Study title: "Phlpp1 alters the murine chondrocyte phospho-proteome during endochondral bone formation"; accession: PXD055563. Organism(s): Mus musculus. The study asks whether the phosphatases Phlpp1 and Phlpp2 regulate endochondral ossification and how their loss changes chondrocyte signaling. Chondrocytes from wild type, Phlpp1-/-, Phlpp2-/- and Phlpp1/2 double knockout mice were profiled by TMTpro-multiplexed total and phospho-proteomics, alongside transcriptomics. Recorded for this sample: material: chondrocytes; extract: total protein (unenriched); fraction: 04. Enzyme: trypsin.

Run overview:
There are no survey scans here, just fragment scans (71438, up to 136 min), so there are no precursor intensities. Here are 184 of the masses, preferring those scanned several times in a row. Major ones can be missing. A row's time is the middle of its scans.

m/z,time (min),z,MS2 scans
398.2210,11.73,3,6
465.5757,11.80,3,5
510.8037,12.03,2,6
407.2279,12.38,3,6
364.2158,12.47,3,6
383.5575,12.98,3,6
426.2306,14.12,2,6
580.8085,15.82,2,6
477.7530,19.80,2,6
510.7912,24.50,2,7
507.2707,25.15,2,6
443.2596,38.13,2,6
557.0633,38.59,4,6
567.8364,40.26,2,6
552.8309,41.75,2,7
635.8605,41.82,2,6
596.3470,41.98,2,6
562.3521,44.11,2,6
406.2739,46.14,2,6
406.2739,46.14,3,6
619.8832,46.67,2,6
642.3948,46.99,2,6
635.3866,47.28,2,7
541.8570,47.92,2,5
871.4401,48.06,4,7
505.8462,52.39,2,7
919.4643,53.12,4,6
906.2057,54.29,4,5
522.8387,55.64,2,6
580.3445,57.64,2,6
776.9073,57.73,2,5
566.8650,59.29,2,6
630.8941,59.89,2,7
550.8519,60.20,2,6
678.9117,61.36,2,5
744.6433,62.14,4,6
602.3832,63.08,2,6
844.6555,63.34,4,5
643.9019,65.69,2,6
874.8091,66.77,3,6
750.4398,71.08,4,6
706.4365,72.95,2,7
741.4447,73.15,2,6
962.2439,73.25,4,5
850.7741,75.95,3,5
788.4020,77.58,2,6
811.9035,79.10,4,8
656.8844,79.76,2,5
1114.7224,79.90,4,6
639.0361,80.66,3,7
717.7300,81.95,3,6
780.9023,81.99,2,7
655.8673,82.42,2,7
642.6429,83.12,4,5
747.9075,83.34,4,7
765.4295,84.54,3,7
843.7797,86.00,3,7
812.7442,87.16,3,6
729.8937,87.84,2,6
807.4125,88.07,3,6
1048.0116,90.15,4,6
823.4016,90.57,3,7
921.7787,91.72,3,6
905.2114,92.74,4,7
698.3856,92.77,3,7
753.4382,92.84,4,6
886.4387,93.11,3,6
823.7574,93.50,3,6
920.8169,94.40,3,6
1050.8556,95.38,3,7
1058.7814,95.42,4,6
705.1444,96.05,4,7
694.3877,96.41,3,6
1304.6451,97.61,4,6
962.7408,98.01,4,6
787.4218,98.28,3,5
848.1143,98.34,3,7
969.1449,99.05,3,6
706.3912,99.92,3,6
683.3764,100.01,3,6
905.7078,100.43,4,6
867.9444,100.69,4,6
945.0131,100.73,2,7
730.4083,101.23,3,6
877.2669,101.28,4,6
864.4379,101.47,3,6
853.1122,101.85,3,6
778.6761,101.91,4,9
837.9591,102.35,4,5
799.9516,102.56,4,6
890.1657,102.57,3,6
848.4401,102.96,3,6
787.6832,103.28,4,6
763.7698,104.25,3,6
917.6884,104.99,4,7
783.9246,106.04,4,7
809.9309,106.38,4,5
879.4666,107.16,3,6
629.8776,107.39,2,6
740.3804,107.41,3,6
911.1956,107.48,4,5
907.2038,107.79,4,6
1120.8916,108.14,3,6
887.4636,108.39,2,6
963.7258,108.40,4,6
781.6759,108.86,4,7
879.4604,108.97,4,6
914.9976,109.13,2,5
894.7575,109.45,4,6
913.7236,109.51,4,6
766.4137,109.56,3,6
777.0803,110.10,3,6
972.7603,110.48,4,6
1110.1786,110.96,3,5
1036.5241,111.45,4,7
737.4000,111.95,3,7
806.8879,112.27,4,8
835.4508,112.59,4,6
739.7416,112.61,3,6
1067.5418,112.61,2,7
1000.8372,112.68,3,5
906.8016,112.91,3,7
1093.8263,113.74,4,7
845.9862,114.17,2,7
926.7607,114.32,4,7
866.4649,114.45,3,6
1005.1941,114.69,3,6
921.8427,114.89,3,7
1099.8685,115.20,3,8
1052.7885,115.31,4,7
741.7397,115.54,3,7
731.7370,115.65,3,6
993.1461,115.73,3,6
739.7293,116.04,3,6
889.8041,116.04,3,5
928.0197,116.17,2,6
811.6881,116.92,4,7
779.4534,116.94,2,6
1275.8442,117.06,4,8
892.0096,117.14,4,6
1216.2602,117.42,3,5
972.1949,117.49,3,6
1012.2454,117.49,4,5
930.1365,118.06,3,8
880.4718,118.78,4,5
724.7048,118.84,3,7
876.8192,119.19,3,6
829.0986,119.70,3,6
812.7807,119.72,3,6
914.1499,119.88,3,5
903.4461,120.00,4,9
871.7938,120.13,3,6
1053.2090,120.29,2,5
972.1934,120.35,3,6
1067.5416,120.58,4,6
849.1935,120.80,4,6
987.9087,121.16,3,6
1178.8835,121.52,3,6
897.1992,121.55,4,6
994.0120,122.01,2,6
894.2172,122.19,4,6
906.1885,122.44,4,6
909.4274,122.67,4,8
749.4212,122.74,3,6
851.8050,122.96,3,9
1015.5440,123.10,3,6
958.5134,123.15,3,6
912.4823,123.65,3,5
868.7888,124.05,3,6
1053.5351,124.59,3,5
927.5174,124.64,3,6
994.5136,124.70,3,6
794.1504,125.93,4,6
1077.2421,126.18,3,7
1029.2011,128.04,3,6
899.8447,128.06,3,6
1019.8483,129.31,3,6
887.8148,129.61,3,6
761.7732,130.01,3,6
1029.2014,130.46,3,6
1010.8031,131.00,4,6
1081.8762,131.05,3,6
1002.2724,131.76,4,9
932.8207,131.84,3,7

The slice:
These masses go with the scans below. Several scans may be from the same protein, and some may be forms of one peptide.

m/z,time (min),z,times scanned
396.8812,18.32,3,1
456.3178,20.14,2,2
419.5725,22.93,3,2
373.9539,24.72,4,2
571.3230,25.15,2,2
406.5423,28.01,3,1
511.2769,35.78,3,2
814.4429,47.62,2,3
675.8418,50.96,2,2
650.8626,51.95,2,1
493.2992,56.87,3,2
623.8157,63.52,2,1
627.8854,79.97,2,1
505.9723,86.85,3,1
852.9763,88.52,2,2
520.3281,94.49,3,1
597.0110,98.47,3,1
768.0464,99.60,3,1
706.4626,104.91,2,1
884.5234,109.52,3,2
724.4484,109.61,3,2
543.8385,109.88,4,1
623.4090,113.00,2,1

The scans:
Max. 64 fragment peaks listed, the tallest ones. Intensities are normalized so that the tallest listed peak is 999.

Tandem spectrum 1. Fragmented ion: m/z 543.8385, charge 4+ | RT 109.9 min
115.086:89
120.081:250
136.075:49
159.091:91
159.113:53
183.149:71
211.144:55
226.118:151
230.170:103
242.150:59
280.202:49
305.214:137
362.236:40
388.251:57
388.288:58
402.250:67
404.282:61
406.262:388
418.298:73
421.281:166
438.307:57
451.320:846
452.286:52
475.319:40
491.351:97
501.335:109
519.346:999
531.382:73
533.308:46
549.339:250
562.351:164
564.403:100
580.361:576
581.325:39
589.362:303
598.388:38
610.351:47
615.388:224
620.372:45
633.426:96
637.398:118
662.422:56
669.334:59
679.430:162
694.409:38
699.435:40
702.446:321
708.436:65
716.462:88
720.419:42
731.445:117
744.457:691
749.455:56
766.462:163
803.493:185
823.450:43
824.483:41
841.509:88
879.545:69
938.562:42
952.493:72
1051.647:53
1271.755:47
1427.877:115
Peptide candidates:
- [TMTpro]-TIPQPPILQLSVEK[TMTpro] selected as M+1 | high
Assigned peaks:
| m/z | ion |
|---|---|
| 519.346 | b2 |
| 451.320 | y1 |
| 744.457 | b4 |
| 580.361 | y2 |
| 406.262 | b1 |
| 549.339 | int. PPILQ |
| 421.281 | int. PPIL |
| 562.351 | y2-H2O |
| 766.462 | y4 |
| 679.430 | y3 |
| 226.118 | int. PQ |
| 305.214 | cleaved tag |
| 1427.877 | y10 |
| 501.335 | b2-H2O |
| 491.351 | a2 |
| 716.462 | a4 |
| 841.509 | b5 |
| 183.149 | int. IP-CO |
| 879.545 | y5 |
| 242.150 | int. LQ |
| 662.422 | int. PPILQL |
| 211.144 | int. IP |
| 1051.647 | b7 |
| 452.286 | int. PILQ |
| 533.308 | int. PQPPI |
| 938.562 | b6 |
| 824.483 | b5-NH3 |
| 598.388 | b3-H2O |

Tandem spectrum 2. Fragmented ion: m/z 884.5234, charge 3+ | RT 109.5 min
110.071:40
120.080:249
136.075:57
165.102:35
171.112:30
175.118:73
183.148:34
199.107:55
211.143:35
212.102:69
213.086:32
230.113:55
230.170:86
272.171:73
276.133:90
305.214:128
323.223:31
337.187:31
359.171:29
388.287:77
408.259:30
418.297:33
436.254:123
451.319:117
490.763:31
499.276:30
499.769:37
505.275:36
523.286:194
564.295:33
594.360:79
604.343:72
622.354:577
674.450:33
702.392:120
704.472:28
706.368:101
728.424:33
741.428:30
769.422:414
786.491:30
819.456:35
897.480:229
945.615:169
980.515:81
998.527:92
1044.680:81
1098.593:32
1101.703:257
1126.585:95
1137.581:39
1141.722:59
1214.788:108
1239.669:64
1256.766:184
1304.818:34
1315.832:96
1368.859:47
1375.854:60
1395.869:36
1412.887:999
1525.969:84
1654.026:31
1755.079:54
Peptide candidates:
- [TMTpro]-MSVFQTQLPTLGVGALK[TMTpro]PR | high
Assigned peaks:
| m/z | ion |
|---|---|
| 1412.887 | y11 |
| 622.354 | b3 |
| 769.422 | b4 |
| 1101.703 | y8 |
| 120.080 | immonium F |
| 897.480 | b5 |
| 523.286 | b2 |
| 945.615 | y6 |
| 305.214 | cleaved tag |
| 436.254 | b1 |
| 1214.788 | y9 |
| 1315.832 | y10 |
| 1126.585 | b7 |
| 998.527 | b6 |
| 276.133 | int. FQ |
| 1525.969 | y12 |
| 1044.680 | y7 |
| 980.515 | b6-H2O |
| 594.360 | a3 |
| 272.171 | y2 |
| 175.118 | y1 |
| 604.343 | b3-H2O |
| 212.102 | int. QT-H2O |
| 1239.669 | b8 |
| 199.107 | int. PT |
| 230.113 | int. QT |
| 1755.079 | y14 |
| 1395.869 | y11-NH3 |
| 505.275 | b2-H2O |
| 211.143 | int. LP |
| 183.148 | int. LP-CO |
| 674.450 | int. GALK[TMTpro] |
| 1098.593 | a7 |
| 1654.026 | y13 |
| 408.259 | a1 |
| 741.428 | a4 |
| 171.112 | int. LG |
| 704.472 | y3 |

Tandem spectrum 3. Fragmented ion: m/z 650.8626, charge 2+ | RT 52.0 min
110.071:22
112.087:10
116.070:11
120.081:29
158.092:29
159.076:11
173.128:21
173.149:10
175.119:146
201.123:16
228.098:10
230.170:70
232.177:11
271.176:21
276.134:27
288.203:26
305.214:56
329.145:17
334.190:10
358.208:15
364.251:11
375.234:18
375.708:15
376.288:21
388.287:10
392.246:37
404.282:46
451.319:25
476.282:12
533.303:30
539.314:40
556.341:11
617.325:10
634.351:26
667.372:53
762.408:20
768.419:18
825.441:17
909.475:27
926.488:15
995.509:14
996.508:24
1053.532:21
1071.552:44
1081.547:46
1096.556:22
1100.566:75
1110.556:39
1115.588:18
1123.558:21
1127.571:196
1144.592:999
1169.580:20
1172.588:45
Peptide candidates:
- [TMTpro]-SFQTGTSIR | high
Assigned peaks:
| m/z | ion |
|---|---|
| 175.119 | y1 |
| 305.214 | cleaved tag |
| 667.372 | b3 |
| 539.314 | b2 |
| 392.246 | b1 |
| 533.303 | y5 |
| 158.092 | y1-NH3 |
| 120.081 | immonium F |
| 909.475 | y8 |
| 634.351 | y6 |
| 288.203 | y2 |
| 271.176 | y2-NH3 |
| 762.408 | y7 |
| 768.419 | b4 |
| 375.234 | y3 |
| 825.441 | b5 |
| 926.488 | b6 |
| 358.208 | y3-NH3 |
| 995.509 | b7-H2O |
| 476.282 | y4 |
| 364.251 | a1 |
| 112.087 | immonium R-NH3 |
| 617.325 | y6-NH3 |

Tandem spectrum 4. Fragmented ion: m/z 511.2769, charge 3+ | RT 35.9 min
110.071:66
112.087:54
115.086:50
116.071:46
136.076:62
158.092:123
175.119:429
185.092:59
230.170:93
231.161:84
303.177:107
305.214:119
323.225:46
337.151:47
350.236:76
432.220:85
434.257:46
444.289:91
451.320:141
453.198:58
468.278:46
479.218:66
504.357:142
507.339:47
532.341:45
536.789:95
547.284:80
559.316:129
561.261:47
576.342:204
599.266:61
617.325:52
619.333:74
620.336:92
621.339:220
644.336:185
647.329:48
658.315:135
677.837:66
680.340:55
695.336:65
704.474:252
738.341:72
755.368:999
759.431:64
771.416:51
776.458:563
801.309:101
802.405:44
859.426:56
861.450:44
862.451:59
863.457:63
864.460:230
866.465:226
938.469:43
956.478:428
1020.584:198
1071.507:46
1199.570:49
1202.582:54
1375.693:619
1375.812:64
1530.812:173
Peptide candidates:
- [TMTpro]-RDPGSAPSLGDR | high
Assigned peaks:
| m/z | ion |
|---|---|
| 175.119 | y1 |
| 956.478 | y10 |
| 576.342 | b2 |
| 644.336 | y6 |
| 559.316 | b2-NH3 |
| 158.092 | y1-NH3 |
| 305.214 | cleaved tag |
| 536.789 | b8 2+ |
| 231.161 | b1 2+ |
| 547.284 | y5 |
| 859.426 | y9 |
| 112.087 | immonium R-NH3 |
| 1071.507 | y11 |
| 802.405 | y8 |
| 938.469 | y10-H2O |

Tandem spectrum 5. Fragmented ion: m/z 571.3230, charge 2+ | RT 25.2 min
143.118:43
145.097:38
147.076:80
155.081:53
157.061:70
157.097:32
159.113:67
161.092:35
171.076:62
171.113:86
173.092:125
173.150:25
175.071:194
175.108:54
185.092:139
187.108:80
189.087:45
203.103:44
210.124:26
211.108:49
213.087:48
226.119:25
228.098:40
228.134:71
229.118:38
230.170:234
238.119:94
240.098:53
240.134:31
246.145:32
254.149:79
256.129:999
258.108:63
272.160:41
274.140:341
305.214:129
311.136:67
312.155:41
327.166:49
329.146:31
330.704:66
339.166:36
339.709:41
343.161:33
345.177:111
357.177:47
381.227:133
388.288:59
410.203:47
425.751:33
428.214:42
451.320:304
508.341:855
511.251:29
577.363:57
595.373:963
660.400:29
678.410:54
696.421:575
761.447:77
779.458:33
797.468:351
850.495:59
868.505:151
Peptide candidates:
- SSVATTSGK[TMTpro] | high
Assigned peaks:
| m/z | ion |
|---|---|
| 256.129 | b3-H2O |
| 595.373 | y3 |
| 508.341 | y2 |
| 696.421 | y4 |
| 797.468 | y5 |
| 274.140 | b3 |
| 451.320 | y1 |
| 175.071 | b2 |
| 868.505 | y6 |
| 185.092 | int. TT-H2O |
| 305.214 | cleaved tag |
| 173.092 | int. AT |
| 345.177 | b4 |
| 171.113 | int. VA |
| 147.076 | a2 |
| 187.108 | int. SV |
| 254.149 | int. VAT-H2O |
| 157.061 | b2-H2O |
| 159.113 | int. SV-CO |
| 171.076 | int. TS-H2O |
| 850.495 | y6-H2O |
| 577.363 | y3-H2O |
| 175.108 | int. TT-CO |
| 678.410 | y4-H2O |
| 155.081 | int. AT-H2O |
| 327.166 | b4-H2O |
| 189.087 | int. TS |
| 203.103 | int. TT |
| 143.118 | int. VA-CO |
| 428.214 | b5-H2O |
| 339.709 | y4-H2O 2+ |
| 272.160 | int. VAT |
| 145.097 | int. AT-CO |
| 161.092 | int. TS-CO |
| 425.751 | y6-H2O 2+ |
| 779.458 | y5-H2O |
| 246.145 | a3 |

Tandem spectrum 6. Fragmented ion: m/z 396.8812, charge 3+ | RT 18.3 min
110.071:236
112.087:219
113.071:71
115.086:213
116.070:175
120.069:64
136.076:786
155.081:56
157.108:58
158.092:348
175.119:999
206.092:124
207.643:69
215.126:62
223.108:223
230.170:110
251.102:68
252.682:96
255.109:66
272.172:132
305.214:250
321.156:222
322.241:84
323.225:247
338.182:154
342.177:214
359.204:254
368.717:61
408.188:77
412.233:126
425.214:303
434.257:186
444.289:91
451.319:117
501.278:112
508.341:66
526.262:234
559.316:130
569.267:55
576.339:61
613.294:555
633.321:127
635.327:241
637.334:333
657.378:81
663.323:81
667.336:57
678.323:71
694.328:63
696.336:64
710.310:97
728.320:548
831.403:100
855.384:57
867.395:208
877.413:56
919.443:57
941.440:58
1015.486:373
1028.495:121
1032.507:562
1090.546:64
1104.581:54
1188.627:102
Peptide candidates:
- [TMTpro]-RDSTSYR | high
Assigned peaks:
| m/z | ion |
|---|---|
| 175.119 | y1 |
| 136.076 | immonium Y |
| 613.294 | y5 |
| 728.320 | y6 |
| 158.092 | y1-NH3 |
| 425.214 | y3 |
| 305.214 | cleaved tag |
| 526.262 | y4 |
| 321.156 | y2-NH3 |
| 112.087 | immonium R-NH3 |
| 338.182 | y2 |
| 559.316 | b2-NH3 |
| 1188.627 | precursor |
| 710.310 | y6-H2O |
| 408.188 | y3-NH3 |
| 576.339 | b2 |
| 157.108 | y1-H2O |

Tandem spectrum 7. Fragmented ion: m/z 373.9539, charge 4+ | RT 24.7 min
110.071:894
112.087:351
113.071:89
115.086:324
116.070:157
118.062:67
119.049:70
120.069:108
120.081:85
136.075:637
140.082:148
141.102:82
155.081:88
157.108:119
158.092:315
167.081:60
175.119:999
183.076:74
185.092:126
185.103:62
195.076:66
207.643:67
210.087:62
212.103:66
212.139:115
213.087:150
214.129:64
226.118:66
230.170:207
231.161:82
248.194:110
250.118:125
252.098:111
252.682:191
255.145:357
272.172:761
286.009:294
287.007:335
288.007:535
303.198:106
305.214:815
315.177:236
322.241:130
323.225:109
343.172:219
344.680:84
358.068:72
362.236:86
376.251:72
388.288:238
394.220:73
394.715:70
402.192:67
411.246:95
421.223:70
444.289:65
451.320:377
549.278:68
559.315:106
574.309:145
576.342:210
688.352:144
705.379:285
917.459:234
Peptide candidates:
- [TMTpro]-RDYDRNPPR | low
Assigned peaks:
| m/z | ion |
|---|---|
| 175.119 | y1 |
| 305.214 | cleaved tag |
| 272.172 | y2 |
| 136.075 | immonium Y |
| 255.145 | y2-NH3 |
| 112.087 | immonium R-NH3 |
| 158.092 | y1-NH3 |
| 917.459 | y7 |
| 576.342 | b2 |
| 157.108 | y1-H2O |
| 559.315 | b2-NH3 |
| 231.161 | b1 2+ |

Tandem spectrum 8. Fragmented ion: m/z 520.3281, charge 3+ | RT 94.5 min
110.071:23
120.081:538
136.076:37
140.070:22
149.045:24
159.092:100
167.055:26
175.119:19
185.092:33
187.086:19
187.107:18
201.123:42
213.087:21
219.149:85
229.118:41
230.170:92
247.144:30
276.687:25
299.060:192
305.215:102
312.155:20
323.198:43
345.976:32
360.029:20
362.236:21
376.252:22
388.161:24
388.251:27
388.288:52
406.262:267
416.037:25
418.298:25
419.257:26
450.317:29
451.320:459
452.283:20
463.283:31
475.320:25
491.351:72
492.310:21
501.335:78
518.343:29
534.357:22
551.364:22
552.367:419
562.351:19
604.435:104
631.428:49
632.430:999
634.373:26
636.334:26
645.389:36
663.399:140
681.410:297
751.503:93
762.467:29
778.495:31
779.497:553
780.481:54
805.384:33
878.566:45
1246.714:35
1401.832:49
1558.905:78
Peptide candidates:
- [TMTpro]-TIIFVETK[TMTpro] | high
Assigned peaks:
| m/z | ion |
|---|---|
| 632.430 | b3 |
| 779.497 | b4 |
| 120.081 | immonium F |
| 451.320 | y1 |
| 552.367 | y2 |
| 681.410 | y3 |
| 406.262 | b1 |
| 663.399 | y3-H2O |
| 604.435 | a3 |
| 305.215 | cleaved tag |
| 751.503 | a4 |
| 219.149 | int. FV-CO |
| 501.335 | b2-H2O |
| 491.351 | a2 |
| 780.481 | y4 |
| 878.566 | b5 |
| 201.123 | int. VE-CO |
| 229.118 | int. VE |
| 247.144 | int. FV |
| 762.467 | y4-H2O |
| 276.687 | y2 2+ |
| 534.357 | y2-H2O |

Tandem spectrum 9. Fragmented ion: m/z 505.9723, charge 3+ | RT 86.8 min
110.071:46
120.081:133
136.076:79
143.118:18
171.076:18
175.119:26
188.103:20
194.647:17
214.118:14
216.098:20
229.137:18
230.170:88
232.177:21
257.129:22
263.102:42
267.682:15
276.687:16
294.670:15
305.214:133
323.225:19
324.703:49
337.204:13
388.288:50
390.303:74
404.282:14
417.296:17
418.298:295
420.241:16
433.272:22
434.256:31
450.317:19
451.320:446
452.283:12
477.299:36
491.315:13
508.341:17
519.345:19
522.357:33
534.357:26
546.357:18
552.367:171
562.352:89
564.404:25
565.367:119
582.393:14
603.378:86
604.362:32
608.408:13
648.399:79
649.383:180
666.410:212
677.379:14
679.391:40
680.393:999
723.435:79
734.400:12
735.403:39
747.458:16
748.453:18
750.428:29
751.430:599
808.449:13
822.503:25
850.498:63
Peptide candidates:
- [TMTpro]-LFDAVNTK[TMTpro] | high
Assigned peaks:
| m/z | ion |
|---|---|
| 680.393 | b3 |
| 751.430 | b4 |
| 451.320 | y1 |
| 418.298 | b1 |
| 666.410 | y3 |
| 649.383 | y3-NH3 |
| 552.367 | y2 |
| 305.214 | cleaved tag |
| 120.081 | immonium F |
| 565.367 | b2 |
| 723.435 | a4 |
| 648.399 | y3-H2O |
| 390.303 | a1 |
| 850.498 | b5 |
| 324.703 | y3-H2O 2+ |
| 263.102 | int. FD |
| 534.357 | y2-H2O |
| 822.503 | a5 |
| 216.098 | int. NT |
| 188.103 | int. NT-CO |
| 748.453 | y4-NH3 |
| 276.687 | y2 2+ |
| 267.682 | y2-H2O 2+ |
| 214.118 | int. VN |

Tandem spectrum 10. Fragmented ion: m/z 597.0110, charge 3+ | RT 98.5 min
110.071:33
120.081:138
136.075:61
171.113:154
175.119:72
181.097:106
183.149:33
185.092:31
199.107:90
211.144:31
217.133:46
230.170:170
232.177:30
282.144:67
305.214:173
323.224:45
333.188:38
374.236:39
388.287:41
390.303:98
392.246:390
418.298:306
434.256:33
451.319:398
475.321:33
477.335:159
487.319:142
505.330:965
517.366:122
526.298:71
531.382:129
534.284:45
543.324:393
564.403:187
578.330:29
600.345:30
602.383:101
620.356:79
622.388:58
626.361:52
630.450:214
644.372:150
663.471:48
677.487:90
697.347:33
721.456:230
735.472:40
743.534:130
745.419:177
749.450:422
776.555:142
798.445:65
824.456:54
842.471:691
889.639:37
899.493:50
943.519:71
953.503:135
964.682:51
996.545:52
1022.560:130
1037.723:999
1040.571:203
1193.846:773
Peptide candidates:
- [TMTpro]-SIPFPTPTTPLTGR | high
Assigned peaks:
| m/z | ion |
|---|---|
| 505.330 | b2 |
| 842.471 | y8 |
| 749.450 | b4 |
| 543.324 | y5 |
| 392.246 | b1 |
| 721.456 | a4 |
| 1040.571 | y10 |
| 745.419 | y7 |
| 305.214 | cleaved tag |
| 477.335 | a2 |
| 171.113 | int. PT-CO |
| 644.372 | y6 |
| 487.319 | b2-H2O |
| 120.081 | immonium F |
| 1022.560 | y10-H2O |
| 181.097 | int. PT-H2O |
| 602.383 | b3 |
| 199.107 | int. PT |
| 175.119 | y1 |
| 526.298 | y5-NH3 |
| 943.519 | y9 |
| 824.456 | y8-H2O |
| 626.361 | y6-H2O |
| 333.188 | y3 |
| 183.149 | int. IP-CO |
| 211.144 | int. IP |

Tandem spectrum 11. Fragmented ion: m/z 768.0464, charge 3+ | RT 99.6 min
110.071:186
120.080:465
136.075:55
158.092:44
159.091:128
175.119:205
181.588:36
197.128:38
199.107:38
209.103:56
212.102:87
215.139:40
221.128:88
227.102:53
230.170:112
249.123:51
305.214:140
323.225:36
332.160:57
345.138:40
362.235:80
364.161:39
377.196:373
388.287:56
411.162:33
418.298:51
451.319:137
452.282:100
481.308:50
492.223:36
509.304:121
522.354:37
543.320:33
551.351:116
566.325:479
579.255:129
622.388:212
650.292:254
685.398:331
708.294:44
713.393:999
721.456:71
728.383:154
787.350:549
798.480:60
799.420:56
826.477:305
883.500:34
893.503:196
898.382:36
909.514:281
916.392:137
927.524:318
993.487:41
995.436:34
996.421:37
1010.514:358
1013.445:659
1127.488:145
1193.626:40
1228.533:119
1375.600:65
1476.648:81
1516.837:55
Peptide candidates:
- [TMTpro]-GFGFITFTNPEHASDAMR | high
Assigned peaks:
| m/z | ion |
|---|---|
| 713.393 | b4 |
| 1013.445 | y9 |
| 787.350 | y7 |
| 566.325 | b3 |
| 120.080 | immonium F |
| 377.196 | y3 |
| 685.398 | a4 |
| 927.524 | b6 |
| 826.477 | b5 |
| 909.514 | b6-H2O |
| 650.292 | y6 |
| 175.119 | y1 |
| 110.071 | immonium H |
| 1127.488 | y10 |
| 305.214 | cleaved tag |
| 916.392 | y8 |
| 579.255 | y5 |
| 509.304 | b2 |
| 1228.533 | y11 |
| 221.128 | int. TF-CO |
| 212.102 | int. NP |
| 1476.648 | y13 |
| 362.235 | b1 |
| 1375.600 | y12 |
| 798.480 | a5 |
| 209.103 | int. HA |
| 227.102 | int. PE |
| 249.123 | int. TF |
| 481.308 | a2 |
| 158.092 | y1-NH3 |
| 345.138 | int. ASDA |
| 215.139 | int. IT |
| 364.161 | int. PEH |
| 197.128 | int. IT-H2O |
| 199.107 | int. PE-CO |
| 996.421 | y9-NH3 |
| 492.223 | y4 |
| 898.382 | y8-H2O |
| 995.436 | y9-H2O |
| 411.162 | int. HASD |
Likely also present: [TMTpro]-FVAVGDWGGVPNAPFHTAR (3+), giving b2 551.351, b3 622.388, b4 721.456, y6 728.383, y7 799.420, b6 893.503, y9 1010.514, b9 1193.626

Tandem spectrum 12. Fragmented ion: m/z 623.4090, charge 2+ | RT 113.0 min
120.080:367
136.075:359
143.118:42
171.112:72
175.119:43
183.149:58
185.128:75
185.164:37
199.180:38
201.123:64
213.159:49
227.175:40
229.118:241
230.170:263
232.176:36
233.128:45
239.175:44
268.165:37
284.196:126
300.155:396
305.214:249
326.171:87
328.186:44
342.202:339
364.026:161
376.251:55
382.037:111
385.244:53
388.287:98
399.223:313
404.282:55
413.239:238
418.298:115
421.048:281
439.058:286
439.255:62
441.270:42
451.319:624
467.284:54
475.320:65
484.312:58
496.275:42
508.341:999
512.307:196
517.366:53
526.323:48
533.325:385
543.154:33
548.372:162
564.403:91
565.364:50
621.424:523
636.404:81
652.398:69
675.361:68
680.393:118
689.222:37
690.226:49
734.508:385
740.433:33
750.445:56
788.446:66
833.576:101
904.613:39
Peptide candidates:
- IDLAVLLGK[TMTpro] | high
Assigned peaks:
| m/z | ion |
|---|---|
| 508.341 | y2 |
| 451.319 | y1 |
| 621.424 | y3 |
| 300.155 | int. DLA |
| 734.508 | y4 |
| 342.202 | b3 |
| 399.223 | int. DLAV |
| 305.214 | cleaved tag |
| 229.118 | b2 |
| 413.239 | b4 |
| 512.307 | b5 |
| 284.196 | int. LAV |
| 833.576 | y5 |
| 201.123 | a2 |
| 484.312 | a5 |
| 385.244 | a4 |
| 904.613 | y6 |

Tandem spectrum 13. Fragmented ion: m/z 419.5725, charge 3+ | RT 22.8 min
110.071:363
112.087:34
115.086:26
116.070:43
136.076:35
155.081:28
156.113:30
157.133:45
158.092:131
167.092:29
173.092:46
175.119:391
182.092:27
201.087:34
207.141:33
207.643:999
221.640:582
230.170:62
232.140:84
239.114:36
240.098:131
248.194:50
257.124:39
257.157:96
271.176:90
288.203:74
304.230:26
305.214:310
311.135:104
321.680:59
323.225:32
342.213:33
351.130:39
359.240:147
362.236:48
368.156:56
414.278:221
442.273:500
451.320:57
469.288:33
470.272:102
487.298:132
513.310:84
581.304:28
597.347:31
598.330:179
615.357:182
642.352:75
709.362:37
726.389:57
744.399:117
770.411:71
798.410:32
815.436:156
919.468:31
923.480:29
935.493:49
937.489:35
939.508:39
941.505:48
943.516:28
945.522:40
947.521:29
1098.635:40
Peptide candidates:
- [TMTpro]-HAEQQALR | high
Assigned peaks:
| m/z | ion |
|---|---|
| 221.640 | b1 2+ |
| 442.273 | b1 |
| 175.119 | y1 |
| 110.071 | immonium H |
| 305.214 | cleaved tag |
| 414.278 | a1 |
| 615.357 | y5 |
| 598.330 | y5-NH3 |
| 815.436 | y7 |
| 359.240 | y3 |
| 487.298 | y4 |
| 158.092 | y1-NH3 |
| 744.399 | y6 |
| 470.272 | y4-NH3 |
| 257.157 | b2 2+ |
| 271.176 | y2-NH3 |
| 513.310 | b2 |
| 642.352 | b3 |
| 288.203 | y2 |
| 770.411 | b4 |
| 321.680 | b3 2+ |
| 726.389 | y6-H2O |
| 173.092 | int. AE-CO |
| 257.124 | int. QQ |
| 112.087 | immonium R-NH3 |
| 201.087 | int. AE |
| 342.213 | y3-NH3 |
| 469.288 | y4-H2O |
| 798.410 | y7-NH3 |

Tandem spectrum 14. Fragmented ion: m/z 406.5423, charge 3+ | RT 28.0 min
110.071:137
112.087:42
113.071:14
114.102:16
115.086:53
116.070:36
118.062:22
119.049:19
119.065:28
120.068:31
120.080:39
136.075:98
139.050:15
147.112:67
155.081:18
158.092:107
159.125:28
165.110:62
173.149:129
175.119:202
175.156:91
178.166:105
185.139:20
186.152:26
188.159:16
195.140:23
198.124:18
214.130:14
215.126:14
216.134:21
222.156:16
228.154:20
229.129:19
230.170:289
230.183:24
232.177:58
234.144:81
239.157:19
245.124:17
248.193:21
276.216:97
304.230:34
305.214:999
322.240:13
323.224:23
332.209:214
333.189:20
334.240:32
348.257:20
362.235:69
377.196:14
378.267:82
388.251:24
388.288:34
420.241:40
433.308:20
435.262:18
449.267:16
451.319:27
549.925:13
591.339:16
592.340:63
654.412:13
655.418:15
Peptide candidates: unidentified

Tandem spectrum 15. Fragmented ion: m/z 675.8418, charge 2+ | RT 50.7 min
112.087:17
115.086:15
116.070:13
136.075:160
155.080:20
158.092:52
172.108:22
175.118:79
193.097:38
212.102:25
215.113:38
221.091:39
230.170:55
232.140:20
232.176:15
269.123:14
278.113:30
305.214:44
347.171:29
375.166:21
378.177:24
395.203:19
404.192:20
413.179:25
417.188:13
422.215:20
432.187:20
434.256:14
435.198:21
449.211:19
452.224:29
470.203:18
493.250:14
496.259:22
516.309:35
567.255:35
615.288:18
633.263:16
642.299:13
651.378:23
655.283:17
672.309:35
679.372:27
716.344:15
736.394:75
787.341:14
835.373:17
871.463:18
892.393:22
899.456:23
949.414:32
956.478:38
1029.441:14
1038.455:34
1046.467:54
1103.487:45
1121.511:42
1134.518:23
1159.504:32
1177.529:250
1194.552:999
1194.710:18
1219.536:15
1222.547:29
Peptide candidates:
- [TMTpro]-PGGYGYGYGR | high
Assigned peaks:
| m/z | ion |
|---|---|
| 136.075 | immonium Y |
| 175.118 | y1 |
| 736.394 | b5 |
| 158.092 | y1-NH3 |
| 305.214 | cleaved tag |
| 215.113 | y2-NH3 |
| 956.478 | b7 |
| 516.309 | b3 |
| 672.309 | y6 |
| 949.414 | y9 |
| 278.113 | int. GGY |
| 452.224 | y4 |
| 679.372 | b4 |
| 378.177 | y3-NH3 |
| 651.378 | a4 |
| 899.456 | b6 |
| 892.393 | y8 |
| 435.198 | y4-NH3 |
| 232.140 | y2 |
| 395.203 | y3 |
| 615.288 | y5 |
| 871.463 | a6 |
| 835.373 | y7 |
| 655.283 | y6-NH3 |
| 112.087 | immonium R-NH3 |

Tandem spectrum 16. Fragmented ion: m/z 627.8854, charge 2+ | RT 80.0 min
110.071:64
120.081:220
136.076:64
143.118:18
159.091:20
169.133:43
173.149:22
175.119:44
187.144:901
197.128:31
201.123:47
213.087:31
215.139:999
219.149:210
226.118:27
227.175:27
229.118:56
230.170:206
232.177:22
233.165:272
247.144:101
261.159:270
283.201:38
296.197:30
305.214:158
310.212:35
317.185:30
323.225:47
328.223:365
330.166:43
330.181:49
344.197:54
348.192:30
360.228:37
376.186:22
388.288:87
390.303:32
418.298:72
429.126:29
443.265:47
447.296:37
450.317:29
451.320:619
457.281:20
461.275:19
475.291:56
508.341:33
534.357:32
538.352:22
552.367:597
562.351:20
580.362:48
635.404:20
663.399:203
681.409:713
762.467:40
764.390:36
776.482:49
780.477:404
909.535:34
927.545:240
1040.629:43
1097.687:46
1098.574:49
Relative to scan 8, the neutral mass is about 304.21 Da lighter. The peaks in common include that scan's y1, y2, y3 and y4. Shifted by that mass: that scan's b3 to 328.223, b4 to 475.291.
Peptide candidates:
- TIIFVETK[TMTpro] | high
Assigned peaks:
| m/z | ion |
|---|---|
| 215.139 | b2 |
| 187.144 | a2 |
| 681.409 | y3 |
| 451.320 | y1 |
| 552.367 | y2 |
| 780.477 | y4 |
| 328.223 | b3 |
| 233.165 | int. IF-CO |
| 261.159 | int. IF |
| 927.545 | y5 |
| 120.081 | immonium F |
| 219.149 | int. FV-CO |
| 663.399 | y3-H2O |
| 305.214 | cleaved tag |
| 247.144 | int. FV |
| 229.118 | int. VE |
| 475.291 | b4 |
| 201.123 | int. VE-CO |
| 330.166 | int. VET |
| 1040.629 | y6 |
| 762.467 | y4-H2O |
| 360.228 | int. IFV |
| 447.296 | a4 |
| 310.212 | b3-H2O |
| 909.535 | y5-H2O |
| 534.357 | y2-H2O |
| 197.128 | b2-H2O |
| 227.175 | int. II |
| 376.186 | int. FVE |
| 457.281 | b4-H2O |

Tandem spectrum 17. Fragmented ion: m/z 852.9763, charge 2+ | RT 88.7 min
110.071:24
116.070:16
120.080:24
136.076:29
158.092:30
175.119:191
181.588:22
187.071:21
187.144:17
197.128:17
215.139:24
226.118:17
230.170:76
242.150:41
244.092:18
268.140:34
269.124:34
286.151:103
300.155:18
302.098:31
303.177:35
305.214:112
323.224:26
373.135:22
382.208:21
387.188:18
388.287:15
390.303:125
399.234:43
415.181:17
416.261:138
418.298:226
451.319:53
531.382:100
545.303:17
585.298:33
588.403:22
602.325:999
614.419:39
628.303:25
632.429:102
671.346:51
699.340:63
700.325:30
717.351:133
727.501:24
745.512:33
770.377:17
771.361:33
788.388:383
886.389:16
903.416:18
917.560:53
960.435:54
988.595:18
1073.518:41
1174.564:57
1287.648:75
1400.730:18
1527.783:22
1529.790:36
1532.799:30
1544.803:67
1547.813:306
Peptide candidates:
- [TMTpro]-LLTIGDAN[Deamidated]GEIQR | high
Assigned peaks:
| m/z | ion |
|---|---|
| 602.325 | y5 |
| 788.388 | y7 |
| 418.298 | b1 |
| 175.119 | y1 |
| 416.261 | y3 |
| 717.351 | y6 |
| 390.303 | a1 |
| 305.214 | cleaved tag |
| 286.151 | y2-NH3 |
| 632.429 | b3 |
| 531.382 | b2 |
| 1287.648 | y12 |
| 699.340 | y6-H2O |
| 1174.564 | y11 |
| 960.435 | y9 |
| 917.560 | b6 |
| 399.234 | y3-NH3 |
| 242.150 | int. IQ |
| 1073.518 | y10 |
| 614.419 | b3-H2O |
| 303.177 | y2 |
| 771.361 | y7-NH3 |
| 585.298 | y5-NH3 |
| 745.512 | b4 |
| 302.098 | int. DAN[Deamidated] |
| 700.325 | y6-NH3 |
| 158.092 | y1-NH3 |
| 727.501 | b4-H2O |
| 215.139 | int. LT |
| 373.135 | int. AN[Deamidated]GE |
| 187.071 | int. DA |
| 244.092 | int. GDA |
| 988.595 | b7 |
| 387.188 | int. TIGD |
| 300.155 | int. GEI |
| 903.416 | y8 |
| 187.144 | int. LT-CO |
| 545.303 | y4 |
| 770.377 | y7-H2O |
| 415.181 | int. N[Deamidated]GEI |
| 197.128 | int. LT-H2O |
| 886.389 | y8-NH3 |

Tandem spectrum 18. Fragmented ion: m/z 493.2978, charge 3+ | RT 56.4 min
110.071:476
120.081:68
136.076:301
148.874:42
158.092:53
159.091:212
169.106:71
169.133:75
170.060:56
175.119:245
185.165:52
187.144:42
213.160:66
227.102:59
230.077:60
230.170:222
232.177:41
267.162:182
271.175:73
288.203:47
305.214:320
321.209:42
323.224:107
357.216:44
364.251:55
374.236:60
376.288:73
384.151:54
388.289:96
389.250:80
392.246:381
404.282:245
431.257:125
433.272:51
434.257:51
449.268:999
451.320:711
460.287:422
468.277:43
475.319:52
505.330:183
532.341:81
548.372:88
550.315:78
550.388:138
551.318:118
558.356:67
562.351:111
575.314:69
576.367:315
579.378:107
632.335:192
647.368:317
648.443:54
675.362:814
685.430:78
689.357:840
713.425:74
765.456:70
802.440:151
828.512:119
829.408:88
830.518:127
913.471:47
Peptide candidates:
- [TMTpro]-VTAHWQK[TMTpro] | high
Assigned peaks:
| m/z | ion |
|---|---|
| 451.320 | y1 |
| 110.071 | immonium H |
| 305.214 | cleaved tag |
| 576.367 | b3 |
| 404.282 | b1 |
| 159.091 | immonium W |
| 505.330 | b2 |
| 562.351 | y2-NH3 |
| 579.378 | y2 |
| 548.372 | a3 |
| 685.430 | a4 |
| 713.425 | b4 |
| 376.288 | a1 |
| 765.456 | y3 |
| 558.356 | b3-H2O |
| 357.216 | b4 2+ |

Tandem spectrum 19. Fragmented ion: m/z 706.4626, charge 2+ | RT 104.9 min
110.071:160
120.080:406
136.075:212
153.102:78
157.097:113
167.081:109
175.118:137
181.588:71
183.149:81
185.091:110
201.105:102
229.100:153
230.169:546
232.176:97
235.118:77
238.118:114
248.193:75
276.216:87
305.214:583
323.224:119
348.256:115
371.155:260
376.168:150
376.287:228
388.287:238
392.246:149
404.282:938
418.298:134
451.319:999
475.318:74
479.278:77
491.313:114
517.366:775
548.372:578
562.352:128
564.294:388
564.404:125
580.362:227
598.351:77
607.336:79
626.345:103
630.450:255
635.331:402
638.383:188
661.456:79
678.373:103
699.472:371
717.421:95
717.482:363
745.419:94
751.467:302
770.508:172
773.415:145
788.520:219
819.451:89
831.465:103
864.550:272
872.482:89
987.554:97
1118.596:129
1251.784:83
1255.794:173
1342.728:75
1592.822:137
Peptide candidates:
- [TMTpro]-VSFLLPK[TMTpro] | fairly high
Assigned peaks:
| m/z | ion |
|---|---|
| 451.319 | y1 |
| 404.282 | b1 |
| 305.214 | cleaved tag |
| 548.372 | y2 |
| 120.080 | immonium F |
| 751.467 | b4 |
| 864.550 | b5 |
| 376.287 | a1 |
| 638.383 | b3 |
| 491.313 | b2 |
| 661.456 | y3 |

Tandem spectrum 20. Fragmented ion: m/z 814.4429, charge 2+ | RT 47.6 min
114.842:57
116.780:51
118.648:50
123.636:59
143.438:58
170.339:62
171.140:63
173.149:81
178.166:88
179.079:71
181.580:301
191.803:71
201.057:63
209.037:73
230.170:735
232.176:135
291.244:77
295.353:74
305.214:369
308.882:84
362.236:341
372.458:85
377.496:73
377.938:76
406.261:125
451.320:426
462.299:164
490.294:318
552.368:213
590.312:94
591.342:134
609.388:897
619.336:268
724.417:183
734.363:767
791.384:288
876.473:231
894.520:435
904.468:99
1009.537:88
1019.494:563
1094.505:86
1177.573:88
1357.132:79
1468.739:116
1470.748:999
Peptide candidates:
- [TMTpro]-GQEN[Deamidated]GLDGTK[TMTpro] | high
Assigned peaks:
| m/z | ion |
|---|---|
| 609.388 | y3 |
| 734.363 | b4 |
| 1019.494 | b7 |
| 894.520 | y6 |
| 451.320 | y1 |
| 305.214 | cleaved tag |
| 362.236 | b1 |
| 490.294 | b2 |
| 791.384 | b5 |
| 619.336 | b3 |
| 876.473 | a6 |
| 552.368 | y2 |
| 724.417 | y4 |
| 462.299 | a2 |
| 591.342 | a3 |
| 904.468 | b6 |
| 1177.573 | b9 |

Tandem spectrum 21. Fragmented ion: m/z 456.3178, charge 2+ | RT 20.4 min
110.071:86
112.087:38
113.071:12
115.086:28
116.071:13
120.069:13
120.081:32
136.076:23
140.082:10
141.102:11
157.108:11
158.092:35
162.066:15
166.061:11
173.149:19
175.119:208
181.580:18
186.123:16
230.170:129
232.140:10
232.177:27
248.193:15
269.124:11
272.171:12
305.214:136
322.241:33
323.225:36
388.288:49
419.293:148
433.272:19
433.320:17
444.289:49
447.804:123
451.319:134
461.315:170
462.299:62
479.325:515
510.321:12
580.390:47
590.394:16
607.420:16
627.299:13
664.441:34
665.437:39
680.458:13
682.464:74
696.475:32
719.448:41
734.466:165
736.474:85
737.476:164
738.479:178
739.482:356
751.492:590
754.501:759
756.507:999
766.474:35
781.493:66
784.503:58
Peptide candidates: no peptide assigned

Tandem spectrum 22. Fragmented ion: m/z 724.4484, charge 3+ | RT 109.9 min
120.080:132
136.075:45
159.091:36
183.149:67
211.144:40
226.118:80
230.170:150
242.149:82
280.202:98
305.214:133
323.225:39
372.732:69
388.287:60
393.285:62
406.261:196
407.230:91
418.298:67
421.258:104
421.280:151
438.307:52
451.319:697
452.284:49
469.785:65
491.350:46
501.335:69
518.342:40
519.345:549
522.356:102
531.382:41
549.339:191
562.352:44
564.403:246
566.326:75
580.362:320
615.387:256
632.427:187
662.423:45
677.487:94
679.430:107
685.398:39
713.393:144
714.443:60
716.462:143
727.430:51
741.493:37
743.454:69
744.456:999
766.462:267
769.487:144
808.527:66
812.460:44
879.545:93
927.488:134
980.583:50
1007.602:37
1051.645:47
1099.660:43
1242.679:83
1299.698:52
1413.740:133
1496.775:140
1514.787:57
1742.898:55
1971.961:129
Peptide candidates:
- [TMTpro]-TIPQPPILQLSVEK[TMTpro] | high
Assigned peaks:
| m/z | ion |
|---|---|
| 744.456 | b4 |
| 451.319 | y1 |
| 519.345 | b2 |
| 580.362 | y2 |
| 766.462 | y4 |
| 406.261 | b1 |
| 549.339 | int. PPILQ |
| 421.280 | int. PPIL |
| 716.462 | a4 |
| 305.214 | cleaved tag |
| 679.430 | y3 |
| 879.545 | y5 |
| 242.149 | int. LQ |
| 226.118 | int. PQ |
| 501.335 | b2-H2O |
| 183.149 | int. IP-CO |
| 714.443 | y10 2+ |
| 727.430 | b4-NH3 |
| 452.284 | int. PILQ |
| 1051.645 | b7 |
| 491.350 | a2 |
| 662.423 | int. PPILQL |
| 562.352 | y2-H2O |
| 211.144 | int. IP |
| 1007.602 | y6 |

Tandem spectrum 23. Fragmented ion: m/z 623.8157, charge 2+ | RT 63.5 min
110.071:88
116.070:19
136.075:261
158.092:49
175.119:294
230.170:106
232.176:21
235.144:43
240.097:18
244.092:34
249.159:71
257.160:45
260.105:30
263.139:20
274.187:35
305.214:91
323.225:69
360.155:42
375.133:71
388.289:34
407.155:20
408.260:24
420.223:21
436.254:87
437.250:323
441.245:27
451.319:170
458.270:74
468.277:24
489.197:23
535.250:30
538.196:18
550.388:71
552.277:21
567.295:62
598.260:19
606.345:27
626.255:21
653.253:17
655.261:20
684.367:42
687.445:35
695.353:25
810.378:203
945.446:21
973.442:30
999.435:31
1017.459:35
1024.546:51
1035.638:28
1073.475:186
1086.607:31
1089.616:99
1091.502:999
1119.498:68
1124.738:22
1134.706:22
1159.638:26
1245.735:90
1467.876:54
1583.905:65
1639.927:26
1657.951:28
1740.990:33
Peptide candidates:
- [TMTpro]-MMQDYVR | high
Assigned peaks:
| m/z | ion |
|---|---|
| 437.250 | y3 |
| 175.119 | y1 |
| 136.075 | immonium Y |
| 810.378 | b4 |
| 305.214 | cleaved tag |
| 436.254 | b1 |
| 375.133 | int. MQD |
| 567.295 | b2 |
| 158.092 | y1-NH3 |
| 257.160 | y2-NH3 |
| 274.187 | y2 |
| 535.250 | y4-NH3 |
| 973.442 | b5 |
| 695.353 | b3 |
| 408.260 | a1 |
| 420.223 | y3-NH3 |
| 552.277 | y4 |
| 945.446 | a5 |
| 407.155 | int. QDY |
| 538.196 | int. MQDY |

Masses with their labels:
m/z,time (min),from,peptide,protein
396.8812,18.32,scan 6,[TMTpro]-RDSTSYR,Ddx17
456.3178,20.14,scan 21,not assigned,-
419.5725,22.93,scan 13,[TMTpro]-HAEQQALR,Carm1
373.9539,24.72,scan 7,[TMTpro]-RDYDRNPPR (uncertain),"Rbm26, if the peptide is right"
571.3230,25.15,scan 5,SSVATTSGK[TMTpro],Ubap2l
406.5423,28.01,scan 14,not assigned,-
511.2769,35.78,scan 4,[TMTpro]-RDPGSAPSLGDR,Pold1
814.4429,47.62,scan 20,[TMTpro]-GQEN[Deamidated]GLDGTK[TMTpro],Ubap2l
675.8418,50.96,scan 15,[TMTpro]-PGGYGYGYGR,Rbm3
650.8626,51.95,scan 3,[TMTpro]-SFQTGTSIR,Sec24a
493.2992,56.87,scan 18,[TMTpro]-VTAHWQK[TMTpro],LRWD1
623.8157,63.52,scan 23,[TMTpro]-MMQDYVR,Carm1
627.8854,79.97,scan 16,TIIFVETK[TMTpro],Ddx17
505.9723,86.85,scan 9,[TMTpro]-LFDAVNTK[TMTpro],Rbm26
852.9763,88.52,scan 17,[TMTpro]-LLTIGDAN[Deamidated]GEIQR,Carm1
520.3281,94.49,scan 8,[TMTpro]-TIIFVETK[TMTpro],Ddx17
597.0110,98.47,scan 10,[TMTpro]-SIPFPTPTTPLTGR,Ubap2l
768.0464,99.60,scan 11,[TMTpro]-GFGFITFTNPEHASDAMR,Rbm3
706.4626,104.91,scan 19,[TMTpro]-VSFLLPK[TMTpro],LRWD1
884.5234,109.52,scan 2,[TMTpro]-MSVFQTQLPTLGVGALK[TMTpro]PR,Sec24a
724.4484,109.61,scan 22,[TMTpro]-TIPQPPILQLSVEK[TMTpro],Sec24a
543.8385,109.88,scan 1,[TMTpro]-TIPQPPILQLSVEK[TMTpro] selected as M+1,Sec24a
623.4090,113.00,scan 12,IDLAVLLGK[TMTpro],Ubap2l

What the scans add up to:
- Scans 1, 2, 3 and 22: 3 peptides of Protein transport protein Sec24A (Sec24a, Q3U2P1). These scans cover residues 631-649, 908-916 and 961-974 of its 1090 residues.
- Scans 5, 10, 12 and 20: 4 peptides of Ubiquitin-associated protein 2-like (Ubap2l, Q80X50). These scans cover residues 152-161, 302-310, 798-806 and 856-869 of its 1107 residues.
- Scans 6, 8 and 16: 2 peptides of Probable ATP-dependent RNA helicase DDX17 (Ddx17, Q501J6). These scans cover residues 342-349 and 518-524 of its 650 residues.
- Scans 11 and 15: 2 peptides of RNA-binding protein 3 (Rbm3, O89086). These scans cover residues 48-65 and 119-128 of its 153 residues.
- Scans 13, 17 and 23: 3 peptides of Histone-arginine methyltransferase CARM1 (Carm1, Q9WVG6). These scans cover residues 38-58 and 163-169 of its 608 residues.
- Scans 18 and 19: 2 peptides of Leucine-rich repeat and WD repeat-containing protein 1 (LRWD1, Q8BUI3). These scans cover residues 112-118 and 145-151 of its 648 residues.